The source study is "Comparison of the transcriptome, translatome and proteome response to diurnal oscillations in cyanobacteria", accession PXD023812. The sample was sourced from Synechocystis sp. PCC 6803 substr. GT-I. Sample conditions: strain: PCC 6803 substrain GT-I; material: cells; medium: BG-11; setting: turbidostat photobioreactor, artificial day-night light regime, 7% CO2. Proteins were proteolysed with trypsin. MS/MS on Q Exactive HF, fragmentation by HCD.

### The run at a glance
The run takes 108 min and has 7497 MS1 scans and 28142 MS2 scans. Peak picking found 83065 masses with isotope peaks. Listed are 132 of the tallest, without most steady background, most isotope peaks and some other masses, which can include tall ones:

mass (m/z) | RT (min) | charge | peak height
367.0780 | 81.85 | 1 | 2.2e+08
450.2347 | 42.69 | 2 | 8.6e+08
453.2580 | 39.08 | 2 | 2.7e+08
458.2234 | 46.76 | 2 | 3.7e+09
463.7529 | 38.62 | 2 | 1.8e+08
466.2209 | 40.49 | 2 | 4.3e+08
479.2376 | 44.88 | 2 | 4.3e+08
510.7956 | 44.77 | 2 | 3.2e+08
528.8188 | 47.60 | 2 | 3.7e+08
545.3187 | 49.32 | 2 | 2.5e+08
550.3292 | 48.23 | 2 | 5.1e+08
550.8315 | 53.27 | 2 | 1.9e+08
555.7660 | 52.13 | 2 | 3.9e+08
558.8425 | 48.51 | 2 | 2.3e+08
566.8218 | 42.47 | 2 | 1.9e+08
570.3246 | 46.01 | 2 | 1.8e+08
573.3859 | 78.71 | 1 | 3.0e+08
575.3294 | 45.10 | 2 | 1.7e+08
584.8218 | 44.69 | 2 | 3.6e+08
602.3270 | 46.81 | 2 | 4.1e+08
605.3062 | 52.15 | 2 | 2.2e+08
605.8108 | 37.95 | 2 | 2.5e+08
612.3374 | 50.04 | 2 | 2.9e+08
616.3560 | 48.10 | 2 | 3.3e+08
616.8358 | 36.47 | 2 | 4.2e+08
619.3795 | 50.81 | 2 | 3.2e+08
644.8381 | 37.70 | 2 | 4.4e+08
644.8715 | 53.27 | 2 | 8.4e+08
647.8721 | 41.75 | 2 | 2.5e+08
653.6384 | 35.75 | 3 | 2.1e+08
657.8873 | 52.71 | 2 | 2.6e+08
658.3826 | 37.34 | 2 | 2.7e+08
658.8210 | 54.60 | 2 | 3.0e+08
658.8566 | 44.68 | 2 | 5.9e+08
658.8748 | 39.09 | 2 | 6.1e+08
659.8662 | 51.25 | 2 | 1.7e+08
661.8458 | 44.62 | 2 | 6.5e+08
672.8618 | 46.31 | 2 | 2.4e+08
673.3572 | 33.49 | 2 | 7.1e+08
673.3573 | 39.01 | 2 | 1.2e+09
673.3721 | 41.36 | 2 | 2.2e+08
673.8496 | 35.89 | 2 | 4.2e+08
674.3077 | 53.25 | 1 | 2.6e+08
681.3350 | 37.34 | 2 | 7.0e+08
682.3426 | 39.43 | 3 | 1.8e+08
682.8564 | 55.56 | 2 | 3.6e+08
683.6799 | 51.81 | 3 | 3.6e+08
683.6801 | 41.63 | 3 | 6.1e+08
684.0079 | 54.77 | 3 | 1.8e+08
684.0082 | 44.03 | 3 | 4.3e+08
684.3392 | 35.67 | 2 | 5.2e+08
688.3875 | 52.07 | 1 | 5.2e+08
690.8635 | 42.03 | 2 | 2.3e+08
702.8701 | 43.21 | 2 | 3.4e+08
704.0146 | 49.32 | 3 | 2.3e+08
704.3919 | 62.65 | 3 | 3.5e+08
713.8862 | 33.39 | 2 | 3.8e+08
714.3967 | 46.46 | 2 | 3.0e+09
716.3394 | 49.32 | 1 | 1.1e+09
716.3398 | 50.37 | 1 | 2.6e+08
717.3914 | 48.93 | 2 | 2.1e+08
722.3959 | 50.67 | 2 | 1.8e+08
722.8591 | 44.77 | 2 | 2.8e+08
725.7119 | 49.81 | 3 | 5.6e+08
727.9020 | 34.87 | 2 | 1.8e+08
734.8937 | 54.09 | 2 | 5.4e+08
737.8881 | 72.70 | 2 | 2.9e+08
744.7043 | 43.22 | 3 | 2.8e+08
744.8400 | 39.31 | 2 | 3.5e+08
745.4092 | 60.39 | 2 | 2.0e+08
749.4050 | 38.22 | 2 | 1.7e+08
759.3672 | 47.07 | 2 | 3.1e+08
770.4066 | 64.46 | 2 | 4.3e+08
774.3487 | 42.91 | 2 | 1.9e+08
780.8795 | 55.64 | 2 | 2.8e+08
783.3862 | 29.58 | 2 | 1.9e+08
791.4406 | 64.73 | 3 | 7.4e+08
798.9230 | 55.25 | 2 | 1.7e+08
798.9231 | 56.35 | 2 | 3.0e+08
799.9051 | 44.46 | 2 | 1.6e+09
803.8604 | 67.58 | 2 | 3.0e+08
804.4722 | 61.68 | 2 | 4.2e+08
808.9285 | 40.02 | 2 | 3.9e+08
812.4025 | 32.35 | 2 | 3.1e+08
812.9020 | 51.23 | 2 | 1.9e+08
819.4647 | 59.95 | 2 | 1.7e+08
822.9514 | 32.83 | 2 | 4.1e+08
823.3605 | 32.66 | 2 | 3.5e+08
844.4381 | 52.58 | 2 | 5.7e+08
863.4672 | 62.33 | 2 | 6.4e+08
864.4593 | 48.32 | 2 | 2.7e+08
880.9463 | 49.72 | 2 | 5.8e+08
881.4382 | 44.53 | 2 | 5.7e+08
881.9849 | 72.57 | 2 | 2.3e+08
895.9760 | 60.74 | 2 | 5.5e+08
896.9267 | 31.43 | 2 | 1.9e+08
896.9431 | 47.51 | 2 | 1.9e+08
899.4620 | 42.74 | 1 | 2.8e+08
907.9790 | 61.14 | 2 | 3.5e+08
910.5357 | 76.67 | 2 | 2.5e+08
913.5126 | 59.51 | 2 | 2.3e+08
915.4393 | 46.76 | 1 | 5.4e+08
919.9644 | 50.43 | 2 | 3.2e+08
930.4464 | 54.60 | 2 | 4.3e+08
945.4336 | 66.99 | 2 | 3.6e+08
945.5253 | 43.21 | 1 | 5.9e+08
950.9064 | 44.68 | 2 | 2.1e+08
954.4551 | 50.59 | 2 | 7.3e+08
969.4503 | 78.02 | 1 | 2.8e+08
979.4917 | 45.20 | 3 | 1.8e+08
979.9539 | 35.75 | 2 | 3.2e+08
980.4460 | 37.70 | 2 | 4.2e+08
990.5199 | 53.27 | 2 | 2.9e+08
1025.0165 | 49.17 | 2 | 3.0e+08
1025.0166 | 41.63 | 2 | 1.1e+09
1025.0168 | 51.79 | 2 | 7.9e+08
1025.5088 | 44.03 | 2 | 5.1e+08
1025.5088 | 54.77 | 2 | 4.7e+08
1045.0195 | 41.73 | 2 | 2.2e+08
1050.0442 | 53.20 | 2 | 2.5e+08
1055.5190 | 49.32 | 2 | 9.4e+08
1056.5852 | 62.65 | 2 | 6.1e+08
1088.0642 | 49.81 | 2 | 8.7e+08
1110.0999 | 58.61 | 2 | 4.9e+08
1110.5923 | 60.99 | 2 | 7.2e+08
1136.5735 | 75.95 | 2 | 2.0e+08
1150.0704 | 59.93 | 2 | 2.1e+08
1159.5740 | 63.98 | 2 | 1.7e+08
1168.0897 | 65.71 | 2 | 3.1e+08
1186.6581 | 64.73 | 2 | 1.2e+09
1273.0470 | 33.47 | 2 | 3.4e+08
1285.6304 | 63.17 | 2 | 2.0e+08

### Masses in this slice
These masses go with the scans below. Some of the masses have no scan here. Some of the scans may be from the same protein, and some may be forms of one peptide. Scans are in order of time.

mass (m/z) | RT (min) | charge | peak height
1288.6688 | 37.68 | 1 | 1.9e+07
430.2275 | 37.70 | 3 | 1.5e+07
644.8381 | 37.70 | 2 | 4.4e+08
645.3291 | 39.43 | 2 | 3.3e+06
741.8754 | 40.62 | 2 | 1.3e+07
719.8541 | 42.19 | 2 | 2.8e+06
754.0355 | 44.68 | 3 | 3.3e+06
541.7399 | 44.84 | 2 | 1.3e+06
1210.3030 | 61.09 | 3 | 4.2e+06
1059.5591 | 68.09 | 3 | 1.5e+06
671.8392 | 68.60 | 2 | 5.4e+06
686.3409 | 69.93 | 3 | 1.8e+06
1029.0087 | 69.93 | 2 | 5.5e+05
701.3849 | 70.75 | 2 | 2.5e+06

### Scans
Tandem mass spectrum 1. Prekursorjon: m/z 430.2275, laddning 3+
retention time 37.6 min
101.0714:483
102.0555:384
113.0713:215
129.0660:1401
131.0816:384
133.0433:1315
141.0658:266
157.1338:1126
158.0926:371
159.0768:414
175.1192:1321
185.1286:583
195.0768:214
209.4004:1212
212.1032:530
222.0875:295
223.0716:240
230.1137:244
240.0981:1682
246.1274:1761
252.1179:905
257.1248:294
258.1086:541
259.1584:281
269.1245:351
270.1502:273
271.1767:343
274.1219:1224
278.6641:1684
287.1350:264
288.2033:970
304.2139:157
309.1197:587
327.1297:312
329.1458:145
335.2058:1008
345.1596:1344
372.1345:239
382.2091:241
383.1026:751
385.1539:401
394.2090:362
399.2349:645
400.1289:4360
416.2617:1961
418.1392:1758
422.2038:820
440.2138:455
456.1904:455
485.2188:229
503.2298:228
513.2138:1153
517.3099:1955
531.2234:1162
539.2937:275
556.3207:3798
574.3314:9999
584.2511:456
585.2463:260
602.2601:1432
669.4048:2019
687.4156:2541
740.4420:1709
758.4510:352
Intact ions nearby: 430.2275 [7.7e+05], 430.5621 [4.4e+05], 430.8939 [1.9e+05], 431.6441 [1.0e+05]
Peptide call: EQC(+57.02)LALGTQLR (99%)
What each peak is:
- 175.12: y1
- 288.20: y2
- 416.26: y3
- 517.31: y4
- 259.16: y4(2+)
- 574.33: y5
- 687.42: y6
- 758.45: y7
- 258.11: b2
- 418.14: b3
- 531.22: b4
- 602.26: b5
- 158.09: y1-NH3
- 271.18: y2-NH3
- 399.23: y3-NH3
- 556.32: y5-H2O
- 278.66: y5-H2O(2+)
- 669.40: y6-H2O
- 335.21: y6-H2O(2+)
- 740.44: y7-H2O
- 240.10: b2-H2O
- 400.13: b3-H2O
- 513.21: b4-H2O
- 584.25: b5-H2O
- 102.06: a1
- 230.11: a2
- 503.23: a4
- 131.08: int GT-CO
- 141.07: int GT-H2O
- 157.13: int LA-CO
- 159.08: int GT
- 185.13: int LA
- 246.13: int C(+57.02)L-CO
- 269.12: int GTQ-H2O
- 274.12: int C(+57.02)L
- 287.14: int GTQ
- 345.16: int C(+57.02)LA
- 101.07: immonium Q
- 133.04: immonium C(cam)

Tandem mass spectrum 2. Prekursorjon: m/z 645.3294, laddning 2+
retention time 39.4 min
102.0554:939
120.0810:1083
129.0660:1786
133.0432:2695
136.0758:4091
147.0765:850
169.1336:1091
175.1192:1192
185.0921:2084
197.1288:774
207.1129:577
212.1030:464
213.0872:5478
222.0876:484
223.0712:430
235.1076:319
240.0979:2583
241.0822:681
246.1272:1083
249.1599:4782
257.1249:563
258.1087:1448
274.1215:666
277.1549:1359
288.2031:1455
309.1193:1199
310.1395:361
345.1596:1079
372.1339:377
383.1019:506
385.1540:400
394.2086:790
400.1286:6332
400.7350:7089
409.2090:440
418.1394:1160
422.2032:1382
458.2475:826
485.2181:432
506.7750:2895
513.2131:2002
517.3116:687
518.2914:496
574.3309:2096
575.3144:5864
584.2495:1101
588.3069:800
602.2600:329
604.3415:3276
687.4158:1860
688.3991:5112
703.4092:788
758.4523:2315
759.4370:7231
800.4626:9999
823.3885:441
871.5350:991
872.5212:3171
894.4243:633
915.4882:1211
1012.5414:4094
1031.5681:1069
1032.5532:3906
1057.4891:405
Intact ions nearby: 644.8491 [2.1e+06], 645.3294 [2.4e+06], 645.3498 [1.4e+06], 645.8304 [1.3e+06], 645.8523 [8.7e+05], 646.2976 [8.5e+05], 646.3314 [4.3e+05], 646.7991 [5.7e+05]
Compared with scan 1, this peptide measures about 0.98 Da heavier. Shared peaks include scan 1's b2, b3, b5, y1 and y2. Shifted by that mass: scan 1's y4 to 518.29, y5 to 575.31, y6 to 688.40, y7 to 759.44.
Peptide call: EQC(+57.02)LALGTQ(+0.98)LR (95%)
What each peak is:
- 175.12: y1
- 288.20: y2
- 518.29: y4
- 575.31: y5
- 688.40: y6
- 759.44: y7
- 872.52: y8
- 1032.55: y9
- 258.11: b2
- 418.14: b3
- 602.26: b5
- 240.10: b2-H2O
- 241.08: b2-NH3
- 400.13: b3-H2O
- 513.21: b4-H2O
- 584.25: b5-H2O
- 102.06: a1
- 345.16: int C(+57.02)LA
- 133.04: immonium C(cam)

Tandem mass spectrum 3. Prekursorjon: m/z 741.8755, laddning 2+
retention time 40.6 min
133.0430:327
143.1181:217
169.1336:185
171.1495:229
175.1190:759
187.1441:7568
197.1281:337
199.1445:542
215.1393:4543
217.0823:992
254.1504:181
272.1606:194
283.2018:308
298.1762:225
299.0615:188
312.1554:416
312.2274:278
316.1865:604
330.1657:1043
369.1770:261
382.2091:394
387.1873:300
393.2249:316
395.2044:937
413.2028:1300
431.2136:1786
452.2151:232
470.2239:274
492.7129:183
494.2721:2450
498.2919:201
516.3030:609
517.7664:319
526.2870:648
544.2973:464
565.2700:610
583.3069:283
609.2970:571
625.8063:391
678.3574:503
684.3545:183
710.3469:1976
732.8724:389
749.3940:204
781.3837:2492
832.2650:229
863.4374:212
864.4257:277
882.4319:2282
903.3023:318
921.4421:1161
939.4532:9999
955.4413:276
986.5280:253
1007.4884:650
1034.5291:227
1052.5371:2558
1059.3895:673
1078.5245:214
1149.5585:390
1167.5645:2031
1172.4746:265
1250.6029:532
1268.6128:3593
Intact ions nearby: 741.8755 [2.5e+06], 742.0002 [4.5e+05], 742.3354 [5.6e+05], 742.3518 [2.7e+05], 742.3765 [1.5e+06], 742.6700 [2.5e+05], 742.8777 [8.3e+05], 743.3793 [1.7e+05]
Peptide call: TLTDLGTATDVGYR (99%)
What each peak is:
- 175.12: y1
- 395.20: y3
- 494.27: y4
- 609.30: y5
- 710.35: y6
- 781.38: y7
- 882.43: y8
- 939.45: y9
- 1052.54: y10
- 1167.56: y11
- 1268.61: y12
- 215.14: b2
- 316.19: b3
- 431.21: b4
- 544.30: b5
- 864.43: y8-H2O
- 921.44: y9-H2O
- 1034.53: y10-H2O
- 517.77: y10-H2O(2+)
- 1149.56: y11-H2O
- 1250.60: y12-H2O
- 625.81: y12-H2O(2+)
- 197.13: b2-H2O
- 298.18: b3-H2O
- 413.20: b4-H2O
- 526.29: b5-H2O
- 583.31: b6-H2O
- 684.35: b7-H2O
- 187.14: a2
- 516.30: a5
- 732.87: precursor-H2O(2+)
- 217.08: int TD
- 254.15: int LGT-H2O
- 272.16: int LGT
- 312.16: int LTD-H2O
- 330.17: int LTD
- 387.19: int TDLG

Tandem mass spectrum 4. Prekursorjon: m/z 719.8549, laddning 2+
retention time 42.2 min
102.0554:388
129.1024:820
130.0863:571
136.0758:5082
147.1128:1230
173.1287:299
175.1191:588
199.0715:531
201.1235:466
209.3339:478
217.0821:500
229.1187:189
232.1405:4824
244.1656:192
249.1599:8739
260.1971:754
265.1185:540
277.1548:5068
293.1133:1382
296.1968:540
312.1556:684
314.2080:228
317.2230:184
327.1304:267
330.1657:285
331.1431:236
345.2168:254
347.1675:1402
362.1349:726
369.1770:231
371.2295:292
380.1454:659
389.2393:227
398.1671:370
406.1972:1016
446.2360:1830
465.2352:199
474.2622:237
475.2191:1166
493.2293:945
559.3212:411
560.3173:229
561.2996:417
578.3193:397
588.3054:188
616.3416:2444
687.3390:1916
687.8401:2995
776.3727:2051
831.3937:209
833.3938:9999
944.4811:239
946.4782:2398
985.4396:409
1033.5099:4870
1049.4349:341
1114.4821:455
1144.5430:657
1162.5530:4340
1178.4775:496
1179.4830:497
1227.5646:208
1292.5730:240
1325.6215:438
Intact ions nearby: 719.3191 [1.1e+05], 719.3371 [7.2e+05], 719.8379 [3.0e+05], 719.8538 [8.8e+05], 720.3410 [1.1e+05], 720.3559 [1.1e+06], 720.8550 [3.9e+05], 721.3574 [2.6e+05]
Peptide call: LYESLGC(+57.02)GIVDGR (99%)
What each peak is:
- 175.12: y1
- 232.14: y2
- 347.17: y3
- 446.24: y4
- 559.32: y5
- 616.34: y6
- 776.37: y7
- 833.39: y8
- 946.48: y9
- 1033.51: y10
- 1162.55: y11
- 1325.62: y12
- 277.15: b2
- 406.20: b3
- 493.23: b4
- 1144.54: y11-H2O
- 475.22: b4-H2O
- 588.31: b5-H2O
- 249.16: a2
- 465.24: a4
- 173.13: int SL-CO
- 199.07: int ES-H2O
- 201.12: int SL
- 217.08: int ES
- 265.12: int YE-CO
- 293.11: int YE
- 312.16: int ESL-H2O
- 330.17: int ESL
- 331.14: int LGC(+57.02)
- 362.13: int YES-H2O
- 380.15: int YES
- 102.06: immonium E
- 136.08: immonium Y

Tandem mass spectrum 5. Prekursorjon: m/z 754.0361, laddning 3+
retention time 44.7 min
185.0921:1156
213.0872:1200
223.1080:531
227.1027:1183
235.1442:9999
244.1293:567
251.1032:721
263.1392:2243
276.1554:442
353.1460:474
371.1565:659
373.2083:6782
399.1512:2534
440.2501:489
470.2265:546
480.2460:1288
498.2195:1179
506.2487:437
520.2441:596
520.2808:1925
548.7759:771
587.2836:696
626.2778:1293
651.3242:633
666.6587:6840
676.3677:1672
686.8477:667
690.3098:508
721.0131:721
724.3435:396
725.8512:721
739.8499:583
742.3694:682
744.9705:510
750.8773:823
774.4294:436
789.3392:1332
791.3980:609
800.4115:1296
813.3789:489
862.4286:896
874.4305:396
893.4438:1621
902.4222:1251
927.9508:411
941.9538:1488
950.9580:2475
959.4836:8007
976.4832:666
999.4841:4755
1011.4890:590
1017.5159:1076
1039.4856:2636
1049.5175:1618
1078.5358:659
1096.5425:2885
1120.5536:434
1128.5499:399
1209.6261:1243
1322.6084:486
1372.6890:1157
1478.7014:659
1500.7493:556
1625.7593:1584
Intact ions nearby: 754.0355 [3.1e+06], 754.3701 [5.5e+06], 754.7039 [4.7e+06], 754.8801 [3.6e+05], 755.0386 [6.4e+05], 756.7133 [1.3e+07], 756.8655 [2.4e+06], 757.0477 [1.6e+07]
Peptide call: VYPS(+27.99)GEVQYLHPADGVFPEK (90%)
What each peak is:
- 276.16: y2
- 373.21: y3
- 520.28: y4
- 676.37: y6
- 791.40: y7
- 862.43: y8
- 959.48: y9
- 480.25: y9(2+)
- 1096.54: y10
- 548.78: y10(2+)
- 1209.63: y11
- 1372.69: y12
- 686.85: y12(2+)
- 1500.75: y13
- 750.88: y13(2+)
- 800.41: y14(2+)
- 893.44: y16(2+)
- 950.96: y17(2+)
- 999.48: y18(2+)
- 666.66: y18(3+)
- 721.01: y19(3+)
- 263.14: b2
- 1078.54: y10-H2O
- 742.37: y13-NH3(2+)
- 941.95: y17-H2O(2+)
- 235.14: a2
- 185.09: int PS(+27.99)-CO
- 213.09: int PS(+27.99)
- 227.10: int PE
- 399.15: int PS(+27.99)GE
- 498.22: int PS(+27.99)GEV
- 520.24: int EVQY
- 587.28: int PADGVF
- 626.28: int PS(+27.99)GEVQ

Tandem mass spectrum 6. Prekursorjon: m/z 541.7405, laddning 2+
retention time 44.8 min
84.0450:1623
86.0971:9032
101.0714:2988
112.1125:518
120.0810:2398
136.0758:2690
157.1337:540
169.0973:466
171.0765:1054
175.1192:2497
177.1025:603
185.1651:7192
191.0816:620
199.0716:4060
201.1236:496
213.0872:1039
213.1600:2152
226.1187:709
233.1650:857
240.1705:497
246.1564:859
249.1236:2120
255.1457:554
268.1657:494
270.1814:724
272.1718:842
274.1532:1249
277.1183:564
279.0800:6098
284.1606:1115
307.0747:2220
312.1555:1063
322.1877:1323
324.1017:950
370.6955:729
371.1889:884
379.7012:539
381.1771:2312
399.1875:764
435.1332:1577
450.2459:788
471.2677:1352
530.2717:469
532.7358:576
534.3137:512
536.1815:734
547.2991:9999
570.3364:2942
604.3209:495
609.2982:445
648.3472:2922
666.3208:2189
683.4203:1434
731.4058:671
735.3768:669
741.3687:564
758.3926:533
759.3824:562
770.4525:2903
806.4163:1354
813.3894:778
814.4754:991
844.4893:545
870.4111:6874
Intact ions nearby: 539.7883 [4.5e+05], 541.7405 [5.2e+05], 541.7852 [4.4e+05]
Peptide call: C(+39.99)YQTPQFR (75%)
What each peak is:
- 175.12: y1
- 322.19: y2
- 450.25: y3
- 547.30: y4
- 274.15: y4(2+)
- 648.35: y5
- 307.07: b2
- 435.13: b3
- 536.18: b4
- 530.27: y4-NH3
- 758.39: y6-H2O
- 759.38: y6-NH3
- 379.70: y6-H2O(2+)
- 279.08: a2
- 532.74: precursor-H2O(2+)
- 84.05: immonium Q-NH3
- 101.07: immonium Q
- 120.08: immonium F
- 136.08: immonium Y

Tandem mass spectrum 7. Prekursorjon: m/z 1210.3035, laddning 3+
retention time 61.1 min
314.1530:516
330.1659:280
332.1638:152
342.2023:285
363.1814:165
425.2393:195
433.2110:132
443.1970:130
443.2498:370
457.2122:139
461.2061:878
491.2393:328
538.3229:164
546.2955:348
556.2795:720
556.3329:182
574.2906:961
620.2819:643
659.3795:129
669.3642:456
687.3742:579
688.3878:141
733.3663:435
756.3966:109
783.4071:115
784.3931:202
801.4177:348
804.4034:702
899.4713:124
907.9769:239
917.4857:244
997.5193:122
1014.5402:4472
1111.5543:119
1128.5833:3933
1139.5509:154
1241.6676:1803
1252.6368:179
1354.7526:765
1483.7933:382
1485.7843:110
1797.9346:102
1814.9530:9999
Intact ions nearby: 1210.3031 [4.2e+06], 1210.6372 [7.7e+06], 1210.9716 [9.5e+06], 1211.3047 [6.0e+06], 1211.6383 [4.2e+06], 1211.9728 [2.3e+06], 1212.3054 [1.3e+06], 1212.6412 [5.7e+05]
Peptide call: no reliable match

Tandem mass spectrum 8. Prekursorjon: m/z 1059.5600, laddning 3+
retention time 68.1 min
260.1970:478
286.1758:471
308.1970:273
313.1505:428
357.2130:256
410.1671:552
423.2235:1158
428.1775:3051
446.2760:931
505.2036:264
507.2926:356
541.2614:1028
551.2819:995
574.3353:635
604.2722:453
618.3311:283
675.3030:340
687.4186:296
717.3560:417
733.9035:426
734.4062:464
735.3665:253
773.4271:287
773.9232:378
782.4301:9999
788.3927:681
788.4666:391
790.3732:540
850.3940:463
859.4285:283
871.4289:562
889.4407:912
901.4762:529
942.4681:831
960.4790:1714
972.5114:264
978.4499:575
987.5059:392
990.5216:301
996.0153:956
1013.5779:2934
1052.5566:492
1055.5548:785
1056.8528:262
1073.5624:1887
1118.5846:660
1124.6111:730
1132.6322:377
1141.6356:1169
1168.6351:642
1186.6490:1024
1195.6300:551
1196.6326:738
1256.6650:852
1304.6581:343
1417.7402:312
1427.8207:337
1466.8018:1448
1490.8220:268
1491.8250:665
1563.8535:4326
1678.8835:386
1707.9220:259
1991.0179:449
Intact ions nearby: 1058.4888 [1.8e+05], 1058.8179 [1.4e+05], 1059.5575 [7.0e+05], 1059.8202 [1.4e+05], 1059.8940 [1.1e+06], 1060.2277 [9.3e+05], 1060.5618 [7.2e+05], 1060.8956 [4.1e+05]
Peptide call: TAIAGGFGDVAILPNTDPPLDQPQTLQWLK (99%)
What each peak is:
- 260.20: y2
- 446.28: y3
- 574.34: y4
- 687.42: y5
- 788.47: y6
- 1013.58: y8
- 507.29: y8(2+)
- 1141.64: y9
- 1256.67: y10
- 1466.80: y12
- 733.90: y12(2+)
- 1563.85: y13
- 782.43: y13(2+)
- 1678.88: y14
- 1991.02: y17
- 996.02: y17(2+)
- 1052.56: y18(2+)
- 286.18: b3
- 357.21: b4
- 790.37: b9
- 889.44: b10
- 960.48: b11
- 1073.56: b12
- 1186.65: b13
- 1124.61: y9-NH3
- 773.43: y13-H2O(2+)
- 773.92: y13-NH3(2+)
- 987.51: y17-NH3(2+)
- 871.43: b10-H2O
- 942.47: b11-H2O
- 1055.55: b12-H2O
- 1168.64: b13-H2O
- 308.20: int PPL
- 313.15: int PNT
- 423.22: int DPPL
- 428.18: int PNTD
- 551.28: int PPLDQ
- 734.41: y12(2+) iso1

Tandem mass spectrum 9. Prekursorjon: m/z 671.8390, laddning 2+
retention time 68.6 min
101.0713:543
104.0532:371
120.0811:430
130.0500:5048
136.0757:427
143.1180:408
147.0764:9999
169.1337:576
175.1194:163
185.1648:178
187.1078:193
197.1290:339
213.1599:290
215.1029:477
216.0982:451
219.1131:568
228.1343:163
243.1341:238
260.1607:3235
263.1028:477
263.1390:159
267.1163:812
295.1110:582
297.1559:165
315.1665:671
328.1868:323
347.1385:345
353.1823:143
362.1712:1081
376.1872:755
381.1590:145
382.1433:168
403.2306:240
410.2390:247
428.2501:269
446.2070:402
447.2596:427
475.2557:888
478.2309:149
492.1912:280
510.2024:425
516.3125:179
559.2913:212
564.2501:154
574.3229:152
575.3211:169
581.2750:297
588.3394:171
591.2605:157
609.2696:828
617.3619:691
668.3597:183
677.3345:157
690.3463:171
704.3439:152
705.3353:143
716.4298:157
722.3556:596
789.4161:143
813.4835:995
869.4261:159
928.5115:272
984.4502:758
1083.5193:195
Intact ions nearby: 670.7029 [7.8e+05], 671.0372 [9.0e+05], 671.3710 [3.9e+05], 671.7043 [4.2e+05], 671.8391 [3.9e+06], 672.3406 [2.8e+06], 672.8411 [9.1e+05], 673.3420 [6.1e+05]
Peptide call: YMSQVLFDVIQ (99%)
What each peak is:
- 147.08: y1
- 260.16: y2
- 295.11: b2
- 382.14: b3
- 510.20: b4
- 609.27: b5
- 722.36: b6
- 869.43: b7
- 984.45: b8
- 1083.52: b9
- 130.05: y1-NH3
- 243.13: y2-NH3
- 492.19: b4-H2O
- 591.26: b5-H2O
- 704.34: b6-H2O
- 267.12: a2
- 581.28: a5
- 185.16: int VL-CO
- 187.11: int DV-CO
- 213.16: int VL
- 215.10: int DV
- 216.10: int SQ
- 228.13: int QV
- 263.10: int FD
- 297.16: int SQV-H2O
- 315.17: int SQV
- 328.19: int DVI
- 347.14: int MSQ
- 362.17: int FDV
- 376.19: int LFD
- 428.25: int SQVL
- 446.21: int MSQV
- 475.26: int VLFD
- 101.07: immonium Q
- 104.05: immonium M
- 120.08: immonium F
- 136.08: immonium Y

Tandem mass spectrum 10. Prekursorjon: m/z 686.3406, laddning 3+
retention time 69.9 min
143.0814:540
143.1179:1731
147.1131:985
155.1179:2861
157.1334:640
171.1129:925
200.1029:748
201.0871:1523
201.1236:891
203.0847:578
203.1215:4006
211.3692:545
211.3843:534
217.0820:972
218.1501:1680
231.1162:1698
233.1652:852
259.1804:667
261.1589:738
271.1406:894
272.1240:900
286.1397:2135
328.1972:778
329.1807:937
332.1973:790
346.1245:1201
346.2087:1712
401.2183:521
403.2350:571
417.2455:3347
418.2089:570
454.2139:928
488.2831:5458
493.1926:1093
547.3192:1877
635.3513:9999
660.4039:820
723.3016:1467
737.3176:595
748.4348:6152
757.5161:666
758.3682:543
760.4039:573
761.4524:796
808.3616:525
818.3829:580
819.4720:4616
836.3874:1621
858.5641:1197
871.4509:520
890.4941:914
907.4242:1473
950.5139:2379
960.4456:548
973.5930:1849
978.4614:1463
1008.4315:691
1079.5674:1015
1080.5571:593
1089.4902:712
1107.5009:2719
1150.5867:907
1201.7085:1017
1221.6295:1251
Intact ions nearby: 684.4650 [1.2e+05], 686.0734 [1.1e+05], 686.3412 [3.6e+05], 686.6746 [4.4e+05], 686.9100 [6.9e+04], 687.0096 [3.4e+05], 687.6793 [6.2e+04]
Peptide call: VMSEEFIAAEMALFAAQAK (99%)
What each peak is:
- 147.11: y1
- 218.15: y2
- 346.21: y3
- 417.25: y4
- 488.28: y5
- 635.35: y6
- 748.43: y7
- 819.47: y8
- 950.51: y9
- 1150.59: y11
- 1221.63: y12
- 231.12: b2
- 723.30: b6
- 836.39: b7
- 907.42: b8
- 978.46: b9
- 1107.50: b10
- 201.12: y2-NH3
- 328.20: y3-H2O
- 329.18: y3-NH3
- 818.38: b7-H2O
- 960.45: b9-H2O
- 1089.49: b10-H2O
- 203.12: a2
- 143.08: int AA
- 200.10: int AQ
- 201.09: int AE
- 203.08: int MA
- 217.08: int SE
- 233.17: int FI-CO
- 261.16: int FI
- 271.14: int AAQ
- 272.12: int AAE
- 332.20: int FIA
- 346.12: int SEE
- 403.24: int FIAA
- 418.21: int FAAQ
- 493.19: int SEEF

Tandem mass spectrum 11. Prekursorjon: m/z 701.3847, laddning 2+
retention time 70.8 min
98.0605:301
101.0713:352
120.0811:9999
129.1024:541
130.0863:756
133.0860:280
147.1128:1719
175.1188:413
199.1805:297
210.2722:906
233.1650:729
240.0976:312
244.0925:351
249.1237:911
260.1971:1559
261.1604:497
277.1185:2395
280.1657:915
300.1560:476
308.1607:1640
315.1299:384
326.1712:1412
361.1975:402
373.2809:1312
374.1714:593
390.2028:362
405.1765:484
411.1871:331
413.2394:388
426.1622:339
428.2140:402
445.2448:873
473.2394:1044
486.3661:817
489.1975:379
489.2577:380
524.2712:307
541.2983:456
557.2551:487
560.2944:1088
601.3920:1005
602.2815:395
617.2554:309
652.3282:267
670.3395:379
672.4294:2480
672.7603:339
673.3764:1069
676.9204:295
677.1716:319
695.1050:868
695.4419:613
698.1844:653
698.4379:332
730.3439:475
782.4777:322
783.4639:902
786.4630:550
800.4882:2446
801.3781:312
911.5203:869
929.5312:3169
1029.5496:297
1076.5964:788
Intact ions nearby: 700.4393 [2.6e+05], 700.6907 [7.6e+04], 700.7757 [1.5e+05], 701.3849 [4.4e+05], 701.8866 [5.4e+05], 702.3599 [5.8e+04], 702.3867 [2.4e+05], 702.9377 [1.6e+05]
Peptide call: (-17.03)-QTLFEQADIILK (99%)
What each peak is:
- 147.11: y1
- 260.20: y2
- 373.28: y3
- 486.37: y4
- 601.39: y5
- 672.43: y6
- 800.49: y7
- 929.53: y8
- 1076.60: y9
- 326.17: b3
- 473.24: b4
- 602.28: b5
- 730.34: b6
- 801.38: b7
- 129.10: y1-H2O
- 130.09: y1-NH3
- 782.48: y7-H2O
- 783.46: y7-NH3
- 911.52: y8-H2O
- 308.16: b3-H2O
- 445.24: a4
- 233.17: int LF-CO
- 249.12: int FE-CO
- 261.16: int LF
- 277.12: int FE
- 300.16: int ADI
- 315.13: int QAD
- 390.20: int LFE
- 405.18: int FEQ
- 413.24: int ADII
- 428.21: int QADI
- 101.07: immonium Q
- 120.08: immonium F

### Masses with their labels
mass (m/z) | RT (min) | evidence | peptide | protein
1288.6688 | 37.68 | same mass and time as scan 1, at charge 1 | EQC(+57.02)LALGTQLR | psaD
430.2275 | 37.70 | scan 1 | EQC(+57.02)LALGTQLR | psaD
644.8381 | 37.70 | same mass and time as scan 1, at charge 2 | EQC(+57.02)LALGTQLR | psaD
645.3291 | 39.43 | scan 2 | EQC(+57.02)LALGTQ(+0.98)LR | psaD
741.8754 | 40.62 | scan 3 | TLTDLGTATDVGYR | psbP
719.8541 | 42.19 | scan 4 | LYESLGC(+57.02)GIVDGR | pntA
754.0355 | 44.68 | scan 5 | VYPS(+27.99)GEVQYLHPADGVFPEK | psaD
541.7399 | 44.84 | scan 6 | C(+39.99)YQTPQFR (uncertain) | pcyA, if the peptide is right
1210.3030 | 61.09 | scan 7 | unknown | -
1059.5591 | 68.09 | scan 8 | TAIAGGFGDVAILPNTDPPLDQPQTLQWLK | pyrC'
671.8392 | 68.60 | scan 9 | YMSQVLFDVIQ | pcyA
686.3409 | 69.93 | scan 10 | VMSEEFIAAEMALFAAQAK | pntA
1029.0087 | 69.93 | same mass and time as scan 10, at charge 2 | VMSEEFIAAEMALFAAQAK | pntA
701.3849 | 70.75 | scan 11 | (-17.03)-QTLFEQADIILK | pntA

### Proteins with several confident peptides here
- Scans 1, 2 and 5: 2 peptides of Photosystem I reaction center subunit II (psaD, P19569). These scans cover residues 63-73 and 88-107 of its 141 residues.
- Scans 4, 10 and 11: 3 peptides of NAD(P) transhydrogenase subunit alpha (pntA, P73496). These scans cover residues 68-92 and 250-268 of its 530 residues.